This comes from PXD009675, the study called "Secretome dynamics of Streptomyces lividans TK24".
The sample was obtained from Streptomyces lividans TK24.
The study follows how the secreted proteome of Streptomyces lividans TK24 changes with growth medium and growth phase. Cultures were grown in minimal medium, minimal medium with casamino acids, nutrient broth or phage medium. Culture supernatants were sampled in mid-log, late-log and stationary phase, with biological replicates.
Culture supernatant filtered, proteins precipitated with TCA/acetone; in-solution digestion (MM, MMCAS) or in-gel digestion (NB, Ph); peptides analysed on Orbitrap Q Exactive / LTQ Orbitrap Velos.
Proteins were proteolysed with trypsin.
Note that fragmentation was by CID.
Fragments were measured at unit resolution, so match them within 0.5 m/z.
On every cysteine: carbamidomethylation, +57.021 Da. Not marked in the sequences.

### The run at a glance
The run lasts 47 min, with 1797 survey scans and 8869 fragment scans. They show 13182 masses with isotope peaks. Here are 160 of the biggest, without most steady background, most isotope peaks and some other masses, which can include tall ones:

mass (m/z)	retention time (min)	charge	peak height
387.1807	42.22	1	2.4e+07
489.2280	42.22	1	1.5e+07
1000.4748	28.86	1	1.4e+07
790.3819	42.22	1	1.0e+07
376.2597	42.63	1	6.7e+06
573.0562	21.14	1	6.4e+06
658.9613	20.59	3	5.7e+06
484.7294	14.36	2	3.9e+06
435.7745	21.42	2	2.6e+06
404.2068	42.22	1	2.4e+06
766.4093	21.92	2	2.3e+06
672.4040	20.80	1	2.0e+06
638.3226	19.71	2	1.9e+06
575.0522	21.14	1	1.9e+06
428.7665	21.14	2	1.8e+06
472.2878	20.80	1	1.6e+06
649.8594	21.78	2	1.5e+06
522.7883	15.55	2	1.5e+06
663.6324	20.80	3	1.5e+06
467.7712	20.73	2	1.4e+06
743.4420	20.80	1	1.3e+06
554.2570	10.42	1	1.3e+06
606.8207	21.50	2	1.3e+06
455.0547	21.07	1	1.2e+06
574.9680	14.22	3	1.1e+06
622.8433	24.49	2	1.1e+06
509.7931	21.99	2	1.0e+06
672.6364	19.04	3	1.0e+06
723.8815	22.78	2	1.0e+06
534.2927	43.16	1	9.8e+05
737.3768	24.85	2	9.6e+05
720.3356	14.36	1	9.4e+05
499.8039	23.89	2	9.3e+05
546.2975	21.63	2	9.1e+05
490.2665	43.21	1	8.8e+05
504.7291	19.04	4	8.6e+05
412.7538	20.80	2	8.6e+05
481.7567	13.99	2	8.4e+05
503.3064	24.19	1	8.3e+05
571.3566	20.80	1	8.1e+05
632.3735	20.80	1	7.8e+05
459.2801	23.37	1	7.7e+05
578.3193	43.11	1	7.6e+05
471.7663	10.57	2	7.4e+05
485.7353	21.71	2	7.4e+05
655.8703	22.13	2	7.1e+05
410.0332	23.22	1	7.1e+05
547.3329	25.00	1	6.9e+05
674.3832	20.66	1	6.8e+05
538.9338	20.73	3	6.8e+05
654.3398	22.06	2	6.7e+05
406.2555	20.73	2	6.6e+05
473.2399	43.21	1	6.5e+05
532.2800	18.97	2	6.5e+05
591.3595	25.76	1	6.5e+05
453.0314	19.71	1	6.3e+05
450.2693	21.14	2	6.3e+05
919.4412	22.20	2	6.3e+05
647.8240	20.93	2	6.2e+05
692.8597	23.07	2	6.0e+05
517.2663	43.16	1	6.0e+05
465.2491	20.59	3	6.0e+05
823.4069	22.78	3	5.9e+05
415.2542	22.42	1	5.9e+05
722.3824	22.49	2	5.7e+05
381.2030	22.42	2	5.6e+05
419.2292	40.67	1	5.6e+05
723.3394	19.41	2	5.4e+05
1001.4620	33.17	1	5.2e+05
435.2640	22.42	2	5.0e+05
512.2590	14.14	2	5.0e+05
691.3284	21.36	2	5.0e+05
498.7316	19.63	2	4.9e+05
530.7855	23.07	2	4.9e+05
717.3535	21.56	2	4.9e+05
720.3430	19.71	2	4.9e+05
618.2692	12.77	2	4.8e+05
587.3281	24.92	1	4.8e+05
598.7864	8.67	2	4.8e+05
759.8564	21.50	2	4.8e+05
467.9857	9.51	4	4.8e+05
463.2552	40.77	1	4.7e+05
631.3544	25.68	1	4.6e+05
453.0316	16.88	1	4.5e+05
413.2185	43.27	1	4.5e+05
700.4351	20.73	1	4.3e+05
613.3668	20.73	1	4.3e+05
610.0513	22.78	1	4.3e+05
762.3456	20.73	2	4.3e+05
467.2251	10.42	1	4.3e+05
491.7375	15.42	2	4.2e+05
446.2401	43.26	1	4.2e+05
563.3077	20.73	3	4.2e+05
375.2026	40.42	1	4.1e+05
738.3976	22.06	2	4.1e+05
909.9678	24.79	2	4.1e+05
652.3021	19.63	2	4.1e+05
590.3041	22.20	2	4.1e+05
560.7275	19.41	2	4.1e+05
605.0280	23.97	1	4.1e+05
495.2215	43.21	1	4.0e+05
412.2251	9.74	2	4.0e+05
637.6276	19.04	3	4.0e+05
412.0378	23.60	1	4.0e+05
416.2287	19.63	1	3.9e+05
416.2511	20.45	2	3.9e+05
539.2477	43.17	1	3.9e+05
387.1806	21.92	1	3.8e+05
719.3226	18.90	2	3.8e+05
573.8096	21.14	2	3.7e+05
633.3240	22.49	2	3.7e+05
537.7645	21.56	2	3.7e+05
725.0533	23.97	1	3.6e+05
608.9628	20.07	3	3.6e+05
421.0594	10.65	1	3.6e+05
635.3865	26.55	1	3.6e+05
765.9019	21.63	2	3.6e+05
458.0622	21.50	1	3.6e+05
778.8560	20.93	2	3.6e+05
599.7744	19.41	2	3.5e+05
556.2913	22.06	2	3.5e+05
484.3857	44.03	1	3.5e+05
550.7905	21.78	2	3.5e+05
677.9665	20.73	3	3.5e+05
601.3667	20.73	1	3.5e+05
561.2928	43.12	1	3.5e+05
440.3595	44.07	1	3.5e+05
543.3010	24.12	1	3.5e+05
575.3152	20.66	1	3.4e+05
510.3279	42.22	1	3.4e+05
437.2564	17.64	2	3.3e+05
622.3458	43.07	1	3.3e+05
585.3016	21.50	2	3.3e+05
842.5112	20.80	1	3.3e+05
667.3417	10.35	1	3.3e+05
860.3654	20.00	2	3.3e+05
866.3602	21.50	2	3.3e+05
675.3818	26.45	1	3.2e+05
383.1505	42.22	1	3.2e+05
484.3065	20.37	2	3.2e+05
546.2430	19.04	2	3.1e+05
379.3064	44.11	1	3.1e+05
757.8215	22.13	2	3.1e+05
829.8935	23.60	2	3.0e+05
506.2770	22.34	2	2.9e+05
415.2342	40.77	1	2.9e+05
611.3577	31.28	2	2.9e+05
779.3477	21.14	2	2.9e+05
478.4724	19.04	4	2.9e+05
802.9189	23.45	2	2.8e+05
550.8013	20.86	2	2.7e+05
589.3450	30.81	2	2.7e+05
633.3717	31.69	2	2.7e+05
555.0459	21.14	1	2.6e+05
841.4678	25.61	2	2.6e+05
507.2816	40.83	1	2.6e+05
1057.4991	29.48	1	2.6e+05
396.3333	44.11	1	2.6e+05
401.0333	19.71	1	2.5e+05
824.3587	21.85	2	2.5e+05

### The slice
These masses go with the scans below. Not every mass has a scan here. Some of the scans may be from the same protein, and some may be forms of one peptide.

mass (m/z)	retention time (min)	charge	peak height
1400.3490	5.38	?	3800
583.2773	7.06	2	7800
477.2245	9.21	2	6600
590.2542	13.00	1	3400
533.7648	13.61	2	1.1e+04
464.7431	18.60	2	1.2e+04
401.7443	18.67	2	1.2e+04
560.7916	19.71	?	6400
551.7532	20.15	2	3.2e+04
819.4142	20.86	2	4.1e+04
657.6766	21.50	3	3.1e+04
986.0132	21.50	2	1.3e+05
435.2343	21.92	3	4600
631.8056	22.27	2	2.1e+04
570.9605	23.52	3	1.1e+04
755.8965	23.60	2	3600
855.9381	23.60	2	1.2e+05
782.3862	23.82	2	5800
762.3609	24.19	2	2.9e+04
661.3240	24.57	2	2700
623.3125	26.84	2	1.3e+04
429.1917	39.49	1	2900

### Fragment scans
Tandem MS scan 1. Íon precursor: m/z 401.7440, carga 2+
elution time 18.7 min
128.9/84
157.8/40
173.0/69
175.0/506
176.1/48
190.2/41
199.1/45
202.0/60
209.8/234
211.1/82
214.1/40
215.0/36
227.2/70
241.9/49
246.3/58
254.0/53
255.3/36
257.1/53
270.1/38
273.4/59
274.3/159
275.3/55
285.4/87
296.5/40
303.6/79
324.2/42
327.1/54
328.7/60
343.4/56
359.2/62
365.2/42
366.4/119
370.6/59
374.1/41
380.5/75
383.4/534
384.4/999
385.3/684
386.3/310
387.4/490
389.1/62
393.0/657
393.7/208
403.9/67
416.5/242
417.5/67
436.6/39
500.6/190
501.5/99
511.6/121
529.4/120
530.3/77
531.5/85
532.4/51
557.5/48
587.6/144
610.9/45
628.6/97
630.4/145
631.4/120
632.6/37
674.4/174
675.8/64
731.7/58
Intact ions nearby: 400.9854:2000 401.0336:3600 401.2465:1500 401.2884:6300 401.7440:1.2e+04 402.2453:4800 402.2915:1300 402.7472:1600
Hits: {"AGSSLLVR": "confident"}
Labelled peaks: 175.0 -> y_1, 274.3 -> y_2, 387.4 -> y_3, 500.6 -> y_4, 587.6 -> y_5, 674.4 -> y_6, 731.7 -> y_7, 366.4 -> y_7^2+, 416.5 -> b_5, 529.4 -> b_6, 628.6 -> b_7, 511.6 -> b_6-H2O, 285.4 -> b_4-H2O or y_5-H2O^2+, 393.0 -> prec-H2O^2+, 417.5 -> b_5 13C

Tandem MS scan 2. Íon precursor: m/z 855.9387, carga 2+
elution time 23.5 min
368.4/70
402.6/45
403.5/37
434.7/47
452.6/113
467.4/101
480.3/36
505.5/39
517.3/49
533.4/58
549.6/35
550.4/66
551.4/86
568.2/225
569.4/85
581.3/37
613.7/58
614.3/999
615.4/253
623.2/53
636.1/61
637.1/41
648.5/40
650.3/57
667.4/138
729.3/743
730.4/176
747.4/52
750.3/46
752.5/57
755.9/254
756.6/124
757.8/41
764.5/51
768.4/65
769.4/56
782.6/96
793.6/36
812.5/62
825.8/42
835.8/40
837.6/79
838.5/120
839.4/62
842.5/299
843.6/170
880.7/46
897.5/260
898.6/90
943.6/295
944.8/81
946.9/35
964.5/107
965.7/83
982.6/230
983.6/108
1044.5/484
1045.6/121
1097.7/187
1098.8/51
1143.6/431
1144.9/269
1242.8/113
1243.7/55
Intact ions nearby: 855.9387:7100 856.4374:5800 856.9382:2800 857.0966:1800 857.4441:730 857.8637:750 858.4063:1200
Hits: {"AEPGNVVTTIDPDVQR": "confident"}
Labelled peaks: 517.3 -> y_4, 614.3 -> y_5, 729.3 -> y_6, 842.5 -> y_7, 943.6 -> y_8, 1044.5 -> y_9, 1143.6 -> y_10, 1242.8 -> y_11, 755.9 -> y_14^2+, 568.2 -> b_6, 667.4 -> b_7, 768.4 -> b_8, 982.6 -> b_10, 1097.7 -> b_11, 550.4 -> b_6-H2O, 551.4 -> b_6-NH3, 650.3 -> b_7-NH3, 750.3 -> b_8-H2O, 964.5 -> b_10-H2O, 569.4 -> b_6 13C, 615.4 -> y_5 13C, 730.4 -> y_6 13C, 843.6 -> y_7 13C, 965.7 -> b_10-H2O 13C, 983.6 -> b_10 13C, 1045.6 -> y_9 13C, 1098.8 -> b_11 13C, 1243.7 -> y_11 13C

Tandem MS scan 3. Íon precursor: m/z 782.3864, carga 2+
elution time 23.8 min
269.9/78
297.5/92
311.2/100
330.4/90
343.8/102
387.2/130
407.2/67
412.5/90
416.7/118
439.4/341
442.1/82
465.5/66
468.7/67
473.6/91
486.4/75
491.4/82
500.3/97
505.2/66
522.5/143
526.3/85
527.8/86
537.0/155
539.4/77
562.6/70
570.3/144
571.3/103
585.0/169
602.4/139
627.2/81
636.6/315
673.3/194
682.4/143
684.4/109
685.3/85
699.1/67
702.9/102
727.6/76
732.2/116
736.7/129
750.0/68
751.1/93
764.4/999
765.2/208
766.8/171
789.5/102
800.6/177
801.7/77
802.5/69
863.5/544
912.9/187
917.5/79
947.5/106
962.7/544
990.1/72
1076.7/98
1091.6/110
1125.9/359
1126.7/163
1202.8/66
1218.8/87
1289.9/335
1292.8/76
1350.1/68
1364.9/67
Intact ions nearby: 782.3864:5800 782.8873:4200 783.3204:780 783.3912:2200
Hits: {"M[+15.9949]QYYVVQYGAVAR": "confident"}
Labelled peaks: 473.6 -> y_5, 636.6 -> y_6, 764.4 -> y_7, 863.5 -> y_8, 962.7 -> y_9, 1125.9 -> y_10, 439.4 -> b_3, 602.4 -> b_4, 800.6 -> b_6, 1091.6 -> b_8, 684.4 -> b_5-NH3, 1202.8 -> b_10-NH3, 765.2 -> y_7 13C, 801.7 -> b_6 13C

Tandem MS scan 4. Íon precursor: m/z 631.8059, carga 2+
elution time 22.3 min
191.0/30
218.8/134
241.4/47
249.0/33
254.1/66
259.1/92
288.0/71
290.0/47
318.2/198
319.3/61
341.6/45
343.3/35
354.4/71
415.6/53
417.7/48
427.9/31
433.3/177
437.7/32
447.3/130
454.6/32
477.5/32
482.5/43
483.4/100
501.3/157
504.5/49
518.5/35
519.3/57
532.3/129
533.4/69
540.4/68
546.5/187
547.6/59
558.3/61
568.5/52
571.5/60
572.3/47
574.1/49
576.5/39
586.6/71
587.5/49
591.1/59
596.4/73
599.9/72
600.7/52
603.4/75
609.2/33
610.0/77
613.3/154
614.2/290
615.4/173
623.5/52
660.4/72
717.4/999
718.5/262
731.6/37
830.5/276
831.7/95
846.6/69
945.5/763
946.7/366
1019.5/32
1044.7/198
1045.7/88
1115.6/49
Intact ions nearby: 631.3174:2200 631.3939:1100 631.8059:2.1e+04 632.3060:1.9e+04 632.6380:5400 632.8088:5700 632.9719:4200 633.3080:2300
Hits: {"M[+15.9949]AVDLGQDELR": "confident"}
Labelled peaks: 532.3 -> y_4, 660.4 -> y_5, 717.4 -> y_6, 830.5 -> y_7, 945.5 -> y_8, 1044.7 -> y_9, 1115.6 -> y_10, 558.3 -> y_10^2+, 318.2 -> b_3, 433.3 -> b_4, 546.5 -> b_5, 603.4 -> b_6, 846.6 -> b_8, 547.6 -> b_5 13C, 718.5 -> y_6 13C, 831.7 -> y_7 13C, 946.7 -> y_8 13C, 1045.7 -> y_9 13C

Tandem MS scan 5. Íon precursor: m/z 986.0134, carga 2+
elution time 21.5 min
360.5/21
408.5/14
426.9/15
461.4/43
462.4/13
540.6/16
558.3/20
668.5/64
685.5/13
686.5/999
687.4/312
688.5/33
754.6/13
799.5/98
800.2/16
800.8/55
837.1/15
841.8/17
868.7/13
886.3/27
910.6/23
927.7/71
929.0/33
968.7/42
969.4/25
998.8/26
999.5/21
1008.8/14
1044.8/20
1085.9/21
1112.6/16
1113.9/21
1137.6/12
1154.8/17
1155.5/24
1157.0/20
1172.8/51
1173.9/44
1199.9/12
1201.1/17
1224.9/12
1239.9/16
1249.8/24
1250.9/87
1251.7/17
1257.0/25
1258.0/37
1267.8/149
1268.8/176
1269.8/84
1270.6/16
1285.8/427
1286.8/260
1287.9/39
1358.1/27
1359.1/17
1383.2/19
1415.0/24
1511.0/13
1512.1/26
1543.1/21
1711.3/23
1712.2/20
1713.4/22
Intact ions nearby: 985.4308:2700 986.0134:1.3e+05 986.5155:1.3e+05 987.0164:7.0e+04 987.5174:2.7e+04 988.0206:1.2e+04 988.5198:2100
Hits: {"TVVEQGTGSNAQIPGATVGGK": "confident"}
Labelled peaks: 360.5 -> y_4, 461.4 -> y_5, 686.5 -> y_8, 799.5 -> y_9, 927.7 -> y_10, 998.8 -> y_11, 1257.0 -> y_14, 1415.0 -> y_16, 1543.1 -> y_17, 886.3 -> y_19^2+, 1044.8 -> b_11, 1172.8 -> b_12, 1285.8 -> b_13, 1511.0 -> b_16, 1711.3 -> b_18, 668.5 -> y_8-H2O, 910.6 -> y_10-NH3, 1267.8 -> b_13-H2O, 1268.8 -> b_13-NH3, 462.4 -> y_5 13C, 687.4 -> y_8 13C, 1173.9 -> b_12 13C, 1269.8 -> b_13-NH3 13C, 1286.8 -> b_13 13C, 1712.2 -> b_18 13C

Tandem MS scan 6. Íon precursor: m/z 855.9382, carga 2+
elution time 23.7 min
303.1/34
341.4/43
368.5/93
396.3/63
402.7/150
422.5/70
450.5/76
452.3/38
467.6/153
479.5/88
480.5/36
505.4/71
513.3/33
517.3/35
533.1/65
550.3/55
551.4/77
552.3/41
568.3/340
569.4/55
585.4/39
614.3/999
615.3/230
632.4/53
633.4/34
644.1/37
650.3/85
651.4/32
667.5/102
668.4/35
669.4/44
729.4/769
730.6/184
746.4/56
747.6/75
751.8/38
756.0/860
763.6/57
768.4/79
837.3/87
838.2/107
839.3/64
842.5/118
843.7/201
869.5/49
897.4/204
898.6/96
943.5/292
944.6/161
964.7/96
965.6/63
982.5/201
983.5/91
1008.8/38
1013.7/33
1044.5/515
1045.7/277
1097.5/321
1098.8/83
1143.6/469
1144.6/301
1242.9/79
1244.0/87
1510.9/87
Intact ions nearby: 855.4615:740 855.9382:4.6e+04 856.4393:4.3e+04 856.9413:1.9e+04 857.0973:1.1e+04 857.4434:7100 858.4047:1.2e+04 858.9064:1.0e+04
The same precursor as scan 2 and at about the same time. Shared peaks include that scan's y_4, y_5, y_6, y_7, y_8, y_9, y_10 and y_14^2+.
Hits: {"AEPGNVVTTIDPDVQR": "confident"}
Labelled peaks: 303.1 -> y_2, 517.3 -> y_4, 614.3 -> y_5, 729.4 -> y_6, 842.5 -> y_7, 943.5 -> y_8, 1044.5 -> y_9, 1143.6 -> y_10, 1510.9 -> y_14, 756.0 -> y_14^2+, 568.3 -> b_6, 667.5 -> b_7, 768.4 -> b_8, 869.5 -> b_9, 982.5 -> b_10, 1097.5 -> b_11, 452.3 -> b_5-NH3, 550.3 -> b_6-H2O, 551.4 -> b_6-NH3, 650.3 -> b_7-NH3, 569.4 -> b_6 13C, 615.3 -> y_5 13C, 651.4 -> b_7-NH3 13C, 668.4 -> b_7 13C, 730.6 -> y_6 13C, 944.6 -> y_8 13C, 983.5 -> b_10 13C, 1144.6 -> y_10 13C

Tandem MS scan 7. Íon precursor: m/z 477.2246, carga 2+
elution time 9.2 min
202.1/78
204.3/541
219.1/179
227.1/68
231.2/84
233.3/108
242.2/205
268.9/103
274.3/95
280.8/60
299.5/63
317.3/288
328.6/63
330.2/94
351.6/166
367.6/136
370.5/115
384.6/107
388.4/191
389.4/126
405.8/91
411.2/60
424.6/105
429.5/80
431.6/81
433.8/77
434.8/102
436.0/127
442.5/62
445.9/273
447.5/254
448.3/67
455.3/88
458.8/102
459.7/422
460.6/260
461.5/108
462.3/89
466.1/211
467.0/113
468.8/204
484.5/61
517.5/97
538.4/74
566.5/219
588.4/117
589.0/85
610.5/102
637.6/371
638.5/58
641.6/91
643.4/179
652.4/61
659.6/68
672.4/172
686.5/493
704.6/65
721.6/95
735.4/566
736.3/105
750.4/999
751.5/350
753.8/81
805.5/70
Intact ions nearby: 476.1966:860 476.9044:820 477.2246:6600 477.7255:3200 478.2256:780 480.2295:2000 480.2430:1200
Hits: {"AM[+15.9949]M[+15.9949]EAALKG": "confident"}
Labelled peaks: 204.3 -> y_2, 317.3 -> y_3, 388.4 -> y_4, 459.7 -> y_5, 588.4 -> y_6, 735.4 -> y_7, 219.1 -> b_2, 637.6 -> b_6, 750.4 -> b_7, 538.4 -> a_5, 638.5 -> b_6 13C, 736.3 -> y_7 13C, 751.5 -> b_7 13C

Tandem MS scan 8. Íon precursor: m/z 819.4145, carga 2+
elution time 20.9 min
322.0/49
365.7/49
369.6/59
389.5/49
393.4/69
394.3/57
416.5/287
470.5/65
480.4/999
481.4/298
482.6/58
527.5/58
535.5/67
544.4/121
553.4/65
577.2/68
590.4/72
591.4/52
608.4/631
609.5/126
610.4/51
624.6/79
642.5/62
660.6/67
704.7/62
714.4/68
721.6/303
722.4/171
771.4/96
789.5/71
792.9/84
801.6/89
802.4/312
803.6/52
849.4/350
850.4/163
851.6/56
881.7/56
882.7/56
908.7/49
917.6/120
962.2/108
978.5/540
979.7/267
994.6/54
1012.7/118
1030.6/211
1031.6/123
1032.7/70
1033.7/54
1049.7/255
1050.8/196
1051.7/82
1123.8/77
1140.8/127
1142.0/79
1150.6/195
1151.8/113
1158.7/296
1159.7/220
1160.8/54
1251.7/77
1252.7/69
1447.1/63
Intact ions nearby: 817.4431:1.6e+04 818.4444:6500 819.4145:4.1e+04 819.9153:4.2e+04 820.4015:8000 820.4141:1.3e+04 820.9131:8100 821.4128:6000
Hits: {"IVSSTTAEQLQSAM[+15.9949]R": "confident"}
Labelled peaks: 393.4 -> y_3, 480.4 -> y_4, 608.4 -> y_5, 721.6 -> y_6, 849.4 -> y_7, 978.5 -> y_8, 1049.7 -> y_9, 1150.6 -> y_10, 1251.7 -> y_11, 660.6 -> b_7, 789.5 -> b_8, 917.6 -> b_9, 1030.6 -> b_10, 1158.7 -> b_11, 590.4 -> y_5-H2O, 416.5 -> y_7-H2O^2+, 642.5 -> b_7-H2O, 1012.7 -> b_10-H2O, 1140.8 -> b_11-H2O, 481.4 -> y_4 13C, 609.5 -> y_5 13C, 722.4 -> y_6 13C, 850.4 -> y_7 13C, 979.7 -> y_8 13C, 1050.8 -> y_9 13C, 1142.0 -> b_11-H2O 13C, 1151.8 -> y_10 13C, 1159.7 -> b_11 13C, 1252.7 -> y_11 13C

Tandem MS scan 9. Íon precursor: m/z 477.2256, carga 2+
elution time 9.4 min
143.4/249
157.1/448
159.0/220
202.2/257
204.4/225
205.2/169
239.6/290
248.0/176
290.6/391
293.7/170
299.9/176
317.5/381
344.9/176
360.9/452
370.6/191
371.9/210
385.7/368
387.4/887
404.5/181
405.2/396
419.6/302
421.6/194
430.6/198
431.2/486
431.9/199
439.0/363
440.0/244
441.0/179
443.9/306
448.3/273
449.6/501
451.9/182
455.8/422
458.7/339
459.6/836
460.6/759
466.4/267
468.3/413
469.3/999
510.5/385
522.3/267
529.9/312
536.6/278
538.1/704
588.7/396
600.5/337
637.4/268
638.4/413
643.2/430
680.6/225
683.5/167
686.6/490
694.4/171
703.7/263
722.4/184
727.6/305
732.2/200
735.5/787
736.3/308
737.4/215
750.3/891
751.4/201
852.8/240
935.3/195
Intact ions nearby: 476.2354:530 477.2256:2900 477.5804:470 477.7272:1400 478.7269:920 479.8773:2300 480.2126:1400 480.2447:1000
Same precursor as scan 7 and at about the same time. Shared peaks include that scan's b_6, y_2, y_3, y_5, y_6 and y_7.
Hits: {"AM[+15.9949]M[+15.9949]EAALKG": "confident"}
Labelled peaks: 204.4 -> y_2, 317.5 -> y_3, 459.6 -> y_5, 588.7 -> y_6, 735.5 -> y_7, 637.4 -> b_6, 468.3 -> prec-H2O^2+, 736.3 -> y_7 13C

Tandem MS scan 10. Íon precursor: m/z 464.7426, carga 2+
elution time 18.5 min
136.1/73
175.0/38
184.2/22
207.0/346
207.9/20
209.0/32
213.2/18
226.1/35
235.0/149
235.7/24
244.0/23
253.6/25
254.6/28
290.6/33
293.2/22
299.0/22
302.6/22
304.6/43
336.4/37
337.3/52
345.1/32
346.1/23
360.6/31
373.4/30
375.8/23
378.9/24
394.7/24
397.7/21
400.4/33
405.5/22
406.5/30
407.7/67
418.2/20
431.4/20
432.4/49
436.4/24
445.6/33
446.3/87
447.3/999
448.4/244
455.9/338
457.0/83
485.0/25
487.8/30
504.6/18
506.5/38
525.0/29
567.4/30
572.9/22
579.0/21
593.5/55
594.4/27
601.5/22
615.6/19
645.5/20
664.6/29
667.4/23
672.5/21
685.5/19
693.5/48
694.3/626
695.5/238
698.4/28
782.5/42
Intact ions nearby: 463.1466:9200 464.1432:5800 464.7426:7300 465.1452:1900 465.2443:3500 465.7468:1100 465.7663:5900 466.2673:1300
Hits: {"AYTSVYPK": "confident"}
Labelled peaks: 506.5 -> y_4, 593.5 -> y_5, 694.3 -> y_6, 235.0 -> b_2, 336.4 -> b_3, 685.5 -> b_6, 782.5 -> b_7, 667.4 -> b_6-H2O, 207.0 -> a_2, 455.9 -> prec-H2O^2+, 594.4 -> y_5 13C, 695.5 -> y_6 13C

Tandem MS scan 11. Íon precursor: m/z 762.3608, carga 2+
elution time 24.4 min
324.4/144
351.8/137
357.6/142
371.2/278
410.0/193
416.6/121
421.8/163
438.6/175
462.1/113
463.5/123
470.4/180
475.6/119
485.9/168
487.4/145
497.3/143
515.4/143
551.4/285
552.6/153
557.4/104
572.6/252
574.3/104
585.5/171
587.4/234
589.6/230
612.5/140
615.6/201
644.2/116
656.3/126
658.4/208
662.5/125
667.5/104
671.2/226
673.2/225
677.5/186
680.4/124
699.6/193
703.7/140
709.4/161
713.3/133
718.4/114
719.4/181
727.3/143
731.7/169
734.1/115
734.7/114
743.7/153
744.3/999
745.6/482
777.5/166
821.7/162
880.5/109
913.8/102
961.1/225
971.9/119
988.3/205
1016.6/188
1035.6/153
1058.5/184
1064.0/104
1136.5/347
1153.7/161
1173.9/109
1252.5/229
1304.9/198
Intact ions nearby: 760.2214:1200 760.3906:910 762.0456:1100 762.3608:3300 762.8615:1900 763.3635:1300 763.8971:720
Hits: {"FGFNDETQDVPVR": "fairly confident"}
Labelled peaks: 371.2 -> y_3, 470.4 -> y_4, 585.5 -> y_5, 713.3 -> y_6, 1058.5 -> y_9, 1136.5 -> b_10-NH3

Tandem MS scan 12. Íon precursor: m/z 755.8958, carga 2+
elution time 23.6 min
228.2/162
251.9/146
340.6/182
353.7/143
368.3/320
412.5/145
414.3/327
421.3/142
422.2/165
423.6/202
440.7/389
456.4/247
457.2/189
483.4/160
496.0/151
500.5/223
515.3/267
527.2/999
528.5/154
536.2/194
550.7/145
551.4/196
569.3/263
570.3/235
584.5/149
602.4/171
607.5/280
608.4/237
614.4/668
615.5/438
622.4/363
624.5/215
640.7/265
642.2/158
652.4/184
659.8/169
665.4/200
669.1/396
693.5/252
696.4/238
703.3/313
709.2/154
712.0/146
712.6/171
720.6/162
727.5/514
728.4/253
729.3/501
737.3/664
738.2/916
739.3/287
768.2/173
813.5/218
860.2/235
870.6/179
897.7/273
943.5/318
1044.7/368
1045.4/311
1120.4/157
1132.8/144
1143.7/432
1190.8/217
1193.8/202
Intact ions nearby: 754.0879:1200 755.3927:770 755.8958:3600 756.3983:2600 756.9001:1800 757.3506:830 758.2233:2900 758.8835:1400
Relative to scan 6, the neutral mass is about 200.08 Da lighter. The two peak together, so the shorter may have broken off the longer in the ion source. Recurring here: that scan's y_5, y_6, y_8, y_9 and y_10. Moved by the same mass: scan 6's b_6 to 368.3 (b_4 here), b_11 to 897.7 (b_9 here).
Hits: {"PGNVVTTIDPDVQR": "leaning"}
Labelled peaks: 614.4 -> y_5, 729.3 -> y_6, 943.5 -> y_8, 1044.7 -> y_9, 1143.7 -> y_10, 368.3 -> b_4, 897.7 -> b_9, 551.4 -> b_6-NH3, 652.4 -> b_7-NH3, 1190.8 -> b_12-H2O

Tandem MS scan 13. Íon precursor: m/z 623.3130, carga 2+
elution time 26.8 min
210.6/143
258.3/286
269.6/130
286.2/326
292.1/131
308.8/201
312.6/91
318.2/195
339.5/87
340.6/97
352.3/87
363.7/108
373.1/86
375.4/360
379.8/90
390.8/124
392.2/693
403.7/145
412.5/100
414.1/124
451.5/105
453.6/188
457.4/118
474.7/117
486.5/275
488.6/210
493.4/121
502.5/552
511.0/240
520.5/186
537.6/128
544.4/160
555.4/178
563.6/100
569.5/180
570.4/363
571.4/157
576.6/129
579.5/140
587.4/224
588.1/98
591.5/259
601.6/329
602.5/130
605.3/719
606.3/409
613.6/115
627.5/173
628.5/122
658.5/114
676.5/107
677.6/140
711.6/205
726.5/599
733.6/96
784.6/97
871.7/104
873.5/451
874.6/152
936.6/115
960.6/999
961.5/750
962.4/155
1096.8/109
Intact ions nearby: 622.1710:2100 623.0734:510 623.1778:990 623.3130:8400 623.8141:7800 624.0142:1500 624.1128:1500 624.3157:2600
Hits: {"DGISFVGPYYK": "confident"}
Labelled peaks: 570.4 -> y_4, 627.5 -> y_5, 726.5 -> y_6, 873.5 -> y_7, 960.6 -> y_8, 537.6 -> y_9^2+, 286.2 -> b_3, 676.5 -> b_7, 936.6 -> b_9, 658.5 -> b_7-H2O, 258.3 -> a_3, 591.5 -> a_6, 571.4 -> y_4 13C, 874.6 -> y_7 13C, 961.5 -> y_8 13C

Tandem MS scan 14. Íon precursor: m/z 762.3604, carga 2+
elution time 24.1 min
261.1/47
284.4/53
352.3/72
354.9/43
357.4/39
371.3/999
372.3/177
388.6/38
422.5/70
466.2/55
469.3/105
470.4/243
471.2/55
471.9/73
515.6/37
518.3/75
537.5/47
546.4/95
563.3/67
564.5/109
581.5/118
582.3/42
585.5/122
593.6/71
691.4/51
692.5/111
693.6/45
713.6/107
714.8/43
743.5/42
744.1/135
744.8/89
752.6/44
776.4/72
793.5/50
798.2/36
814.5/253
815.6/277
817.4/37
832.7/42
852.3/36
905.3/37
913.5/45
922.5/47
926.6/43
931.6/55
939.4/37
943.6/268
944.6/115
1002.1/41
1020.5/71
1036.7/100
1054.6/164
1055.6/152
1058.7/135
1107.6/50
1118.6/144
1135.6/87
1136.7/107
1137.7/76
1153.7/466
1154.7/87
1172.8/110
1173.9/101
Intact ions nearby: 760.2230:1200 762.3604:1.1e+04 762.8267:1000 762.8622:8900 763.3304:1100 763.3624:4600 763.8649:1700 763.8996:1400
Same precursor as scan 11 and at about the same time. Shared peaks include scan 11's y_3, y_4, y_5, y_6 and y_9.
Hits: {"FGFNDETQDVPVR": "confident"}
Labelled peaks: 371.3 -> y_3, 470.4 -> y_4, 585.5 -> y_5, 713.6 -> y_6, 357.4 -> y_6^2+, 814.5 -> y_7, 943.6 -> y_8, 1058.7 -> y_9, 1172.8 -> y_10, 352.3 -> b_3, 581.5 -> b_5, 939.4 -> b_8, 1054.6 -> b_9, 1153.7 -> b_10, 926.6 -> y_8-NH3, 563.3 -> b_5-H2O, 564.5 -> b_5-NH3, 692.5 -> b_6-H2O, 793.5 -> b_7-H2O, 922.5 -> b_8-NH3, 1135.6 -> b_10-H2O, 1136.7 -> b_10-NH3, 372.3 -> y_3 13C, 471.2 -> y_4 13C, 582.3 -> b_5 13C, 693.6 -> b_6-H2O 13C, 944.6 -> y_8 13C, 1137.7 -> b_10-NH3 13C, 1173.9 -> y_10 13C

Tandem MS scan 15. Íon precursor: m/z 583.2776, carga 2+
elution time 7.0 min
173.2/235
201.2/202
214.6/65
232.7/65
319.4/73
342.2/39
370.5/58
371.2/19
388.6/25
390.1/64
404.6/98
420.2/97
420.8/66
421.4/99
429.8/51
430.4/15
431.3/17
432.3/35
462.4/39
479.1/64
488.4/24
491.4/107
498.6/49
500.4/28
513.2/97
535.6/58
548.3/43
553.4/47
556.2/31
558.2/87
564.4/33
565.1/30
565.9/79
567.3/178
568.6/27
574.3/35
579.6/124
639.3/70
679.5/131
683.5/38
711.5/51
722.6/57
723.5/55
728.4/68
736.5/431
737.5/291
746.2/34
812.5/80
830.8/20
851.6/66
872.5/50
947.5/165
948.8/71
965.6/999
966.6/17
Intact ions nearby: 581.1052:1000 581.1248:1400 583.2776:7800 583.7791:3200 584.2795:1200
Hits: {"TVNDGTSATSGR": "confident"}
Labelled peaks: 319.4 -> y_3, 420.2 -> y_4, 491.4 -> y_5, 679.5 -> y_7, 736.5 -> y_8, 851.6 -> y_9, 965.6 -> y_10, 201.2 -> b_2, 947.5 -> y_10-H2O, 728.4 -> b_8-H2O, 173.2 -> a_2, 966.6 -> y_10 13C

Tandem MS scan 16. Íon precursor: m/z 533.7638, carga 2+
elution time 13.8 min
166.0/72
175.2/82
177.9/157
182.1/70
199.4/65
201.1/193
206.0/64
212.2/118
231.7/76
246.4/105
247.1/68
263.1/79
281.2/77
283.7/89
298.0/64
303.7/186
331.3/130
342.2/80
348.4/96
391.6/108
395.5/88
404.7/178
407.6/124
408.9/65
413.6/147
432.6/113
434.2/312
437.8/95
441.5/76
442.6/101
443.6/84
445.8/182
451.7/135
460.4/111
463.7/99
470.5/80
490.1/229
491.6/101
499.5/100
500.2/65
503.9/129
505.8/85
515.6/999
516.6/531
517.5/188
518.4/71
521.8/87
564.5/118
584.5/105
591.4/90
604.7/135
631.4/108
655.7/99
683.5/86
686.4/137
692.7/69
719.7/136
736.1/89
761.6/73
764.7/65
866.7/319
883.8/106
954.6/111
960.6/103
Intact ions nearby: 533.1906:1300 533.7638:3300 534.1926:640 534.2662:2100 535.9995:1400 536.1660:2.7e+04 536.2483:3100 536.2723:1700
Hits: {"TVM[+15.9949]DTVTGAR": "confident"}
Labelled peaks: 246.4 -> y_2, 604.7 -> y_6, 719.7 -> y_7, 866.7 -> y_8, 434.2 -> y_8^2+, 348.4 -> b_3, 564.5 -> b_5, 764.7 -> b_7

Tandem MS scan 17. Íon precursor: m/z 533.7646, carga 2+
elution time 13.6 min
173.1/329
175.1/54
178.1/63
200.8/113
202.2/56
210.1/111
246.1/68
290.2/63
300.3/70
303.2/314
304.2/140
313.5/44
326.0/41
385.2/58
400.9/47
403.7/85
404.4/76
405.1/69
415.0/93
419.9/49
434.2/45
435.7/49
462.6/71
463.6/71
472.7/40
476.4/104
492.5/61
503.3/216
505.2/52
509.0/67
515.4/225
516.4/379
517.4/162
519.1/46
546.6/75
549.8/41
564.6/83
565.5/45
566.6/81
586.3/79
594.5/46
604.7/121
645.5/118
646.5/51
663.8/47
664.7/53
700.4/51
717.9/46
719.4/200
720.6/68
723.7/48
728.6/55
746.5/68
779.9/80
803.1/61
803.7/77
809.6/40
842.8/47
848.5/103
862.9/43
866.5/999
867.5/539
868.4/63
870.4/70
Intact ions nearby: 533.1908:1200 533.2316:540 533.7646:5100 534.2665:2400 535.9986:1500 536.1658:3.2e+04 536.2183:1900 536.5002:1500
Same precursor as scan 16 and at about the same time. Recurring here: that scan's y_6, y_7 and y_8.
Hits: {"TVM[+15.9949]DTVTGAR": "confident"}
Labelled peaks: 175.1 -> y_1, 303.2 -> y_3, 404.4 -> y_4, 503.3 -> y_5, 604.7 -> y_6, 719.4 -> y_7, 866.5 -> y_8, 586.3 -> y_6-H2O, 848.5 -> y_8-H2O, 645.5 -> b_6-H2O, 746.5 -> b_7-H2O, 173.1 -> a_2, 646.5 -> b_6-H2O 13C, 720.6 -> y_7 13C, 867.5 -> y_8 13C

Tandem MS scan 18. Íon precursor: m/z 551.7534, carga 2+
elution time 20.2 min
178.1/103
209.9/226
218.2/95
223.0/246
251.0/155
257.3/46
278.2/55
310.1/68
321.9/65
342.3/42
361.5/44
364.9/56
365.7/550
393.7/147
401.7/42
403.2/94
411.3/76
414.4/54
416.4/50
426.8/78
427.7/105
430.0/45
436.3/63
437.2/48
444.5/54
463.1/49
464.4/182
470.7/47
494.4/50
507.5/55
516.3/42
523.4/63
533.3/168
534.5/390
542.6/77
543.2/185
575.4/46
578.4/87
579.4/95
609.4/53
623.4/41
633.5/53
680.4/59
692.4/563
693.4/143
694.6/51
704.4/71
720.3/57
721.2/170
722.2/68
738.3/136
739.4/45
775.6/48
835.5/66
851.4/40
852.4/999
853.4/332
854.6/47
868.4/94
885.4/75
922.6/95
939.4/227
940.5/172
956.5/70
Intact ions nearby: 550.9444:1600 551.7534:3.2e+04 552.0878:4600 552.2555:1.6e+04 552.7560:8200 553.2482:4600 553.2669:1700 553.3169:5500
Hits: {"YSCNNVFAK": "confident"}
Labelled peaks: 218.2 -> y_2, 464.4 -> y_4, 578.4 -> y_5, 692.4 -> y_6, 852.4 -> y_7, 426.8 -> y_7^2+, 939.4 -> y_8, 251.0 -> b_2, 411.3 -> b_3, 738.3 -> b_6, 885.4 -> b_7, 956.5 -> b_8, 835.5 -> y_7-NH3, 720.3 -> b_6-H2O, 721.2 -> b_6-NH3, 868.4 -> b_7-NH3, 223.0 -> a_2, 693.4 -> y_6 13C, 722.2 -> b_6-NH3 13C, 739.4 -> b_6 13C, 853.4 -> y_7 13C, 940.5 -> y_8 13C

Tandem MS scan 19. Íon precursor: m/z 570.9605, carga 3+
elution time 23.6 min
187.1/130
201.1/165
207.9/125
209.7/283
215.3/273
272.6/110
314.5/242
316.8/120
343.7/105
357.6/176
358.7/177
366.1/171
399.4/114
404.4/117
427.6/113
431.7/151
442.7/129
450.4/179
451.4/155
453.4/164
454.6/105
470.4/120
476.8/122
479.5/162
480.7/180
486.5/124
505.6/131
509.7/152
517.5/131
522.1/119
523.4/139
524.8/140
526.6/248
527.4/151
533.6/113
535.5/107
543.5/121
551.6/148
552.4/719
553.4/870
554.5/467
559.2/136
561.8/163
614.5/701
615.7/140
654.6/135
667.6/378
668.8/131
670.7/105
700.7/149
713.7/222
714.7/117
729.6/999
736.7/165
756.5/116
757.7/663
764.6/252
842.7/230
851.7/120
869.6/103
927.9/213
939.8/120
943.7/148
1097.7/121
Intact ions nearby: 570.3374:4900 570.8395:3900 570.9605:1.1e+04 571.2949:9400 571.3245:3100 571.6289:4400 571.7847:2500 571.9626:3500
Same neutral mass as scan 6, at another charge and at about the same time. Recurring here: scan 6's b_7, b_9, b_11, y_4, y_5, y_6, y_7 and y_8.
Hits: {"AEPGNVVTTIDPDVQR": "fairly confident"}
Labelled peaks: 517.5 -> y_4, 614.5 -> y_5, 729.6 -> y_6, 842.7 -> y_7, 943.7 -> y_8, 667.6 -> b_7, 869.6 -> b_9, 1097.7 -> b_11, 615.7 -> y_5 13C, 668.8 -> b_7 13C

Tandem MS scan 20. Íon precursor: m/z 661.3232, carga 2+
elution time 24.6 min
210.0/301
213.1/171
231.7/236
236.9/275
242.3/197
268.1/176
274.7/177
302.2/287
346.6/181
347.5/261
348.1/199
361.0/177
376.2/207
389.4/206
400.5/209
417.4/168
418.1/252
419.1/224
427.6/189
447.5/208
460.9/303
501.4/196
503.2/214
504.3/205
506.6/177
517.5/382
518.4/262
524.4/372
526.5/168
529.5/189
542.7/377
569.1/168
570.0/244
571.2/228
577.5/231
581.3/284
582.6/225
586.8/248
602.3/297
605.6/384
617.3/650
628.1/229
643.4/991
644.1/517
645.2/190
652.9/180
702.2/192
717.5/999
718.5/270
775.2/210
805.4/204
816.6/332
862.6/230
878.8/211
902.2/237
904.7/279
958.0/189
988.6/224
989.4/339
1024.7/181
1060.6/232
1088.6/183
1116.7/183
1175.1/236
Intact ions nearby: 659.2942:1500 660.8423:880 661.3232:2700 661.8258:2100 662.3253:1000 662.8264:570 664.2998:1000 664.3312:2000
Hits: {"SFVDGVAEGIGDR": "fairly confident"}
Labelled peaks: 347.5 -> y_3, 517.5 -> y_5, 717.5 -> y_7, 816.6 -> y_8, 988.6 -> y_10, 605.6 -> b_6, 805.4 -> b_8, 862.6 -> b_9, 577.5 -> a_6, 718.5 -> y_7 13C

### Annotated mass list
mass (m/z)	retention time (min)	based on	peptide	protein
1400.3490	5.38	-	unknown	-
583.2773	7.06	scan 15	TVNDGTSATSGR	Type VII secretion protein EccB (A0ABM5QYZ0)
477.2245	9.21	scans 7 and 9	AM[+15.9949]M[+15.9949]EAALKG	Penicillin binding protein (A0ABM5R9F4)
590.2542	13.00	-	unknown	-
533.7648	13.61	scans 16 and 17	TVM[+15.9949]DTVTGAR	Penicillin binding protein (A0ABM5R9F4)
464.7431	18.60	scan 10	AYTSVYPK	Penicillin binding protein (A0ABM5R9F4)
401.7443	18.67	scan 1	AGSSLLVR	non-specific serine/threonine protein kinase (A0ABM5R0Q5)
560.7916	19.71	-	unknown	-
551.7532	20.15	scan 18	YSCNNVFAK	Penicillin binding protein (A0ABM5R9F4)
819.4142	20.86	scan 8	IVSSTTAEQLQSAM[+15.9949]R	Penicillin binding protein (A0ABM5R9F4)
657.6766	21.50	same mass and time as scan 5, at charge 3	TVVEQGTGSNAQIPGATVGGK	Penicillin binding protein (A0ABM5R9F4)
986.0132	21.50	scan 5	TVVEQGTGSNAQIPGATVGGK	Penicillin binding protein (A0ABM5R9F4)
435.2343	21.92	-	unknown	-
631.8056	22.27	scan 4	M[+15.9949]AVDLGQDELR	Penicillin binding protein (A0ABM5R9F4)
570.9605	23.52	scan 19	AEPGNVVTTIDPDVQR	Penicillin binding protein (A0ABM5R9F4)
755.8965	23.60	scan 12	PGNVVTTIDPDVQR (uncertain)	Penicillin binding protein (A0ABM5R9F4), if the peptide is right
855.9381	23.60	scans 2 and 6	AEPGNVVTTIDPDVQR	Penicillin binding protein (A0ABM5R9F4)
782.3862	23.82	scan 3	M[+15.9949]QYYVVQYGAVAR	Type VII secretion protein EccB (A0ABM5QYZ0)
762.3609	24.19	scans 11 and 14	FGFNDETQDVPVR	Penicillin binding protein (A0ABM5R9F4)
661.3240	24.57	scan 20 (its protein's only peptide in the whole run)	SFVDGVAEGIGDR	Glucanase (A0ABM5R5N3) (rests on one peptide)
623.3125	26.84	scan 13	DGISFVGPYYK	non-specific serine/threonine protein kinase (A0ABM5R0Q5)
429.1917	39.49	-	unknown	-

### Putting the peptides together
- Scans 1 and 13: 2 peptides of non-specific serine/threonine protein kinase (SLIV_13820, A0ABM5R0Q5). These scans cover residues 521-539 of its 691 residues.
- Scans 2, 4, 5, 6, 7, 8, 9, 10, 11, 14, 16, 17, 18 and 19: 9 peptides of Penicillin binding protein (SLIV_28340, A0ABM5R9F4). These scans cover residues 118-143, 272-291, 297-317, 382-417 and 476-484 of its 484 residues. Scan 12 may belong here too.
- Scans 3 and 15: 2 peptides of Type VII secretion protein EccB (SLIV_10030, A0ABM5QYZ0). These scans cover residues 292-304 and 355-366 of its 508 residues.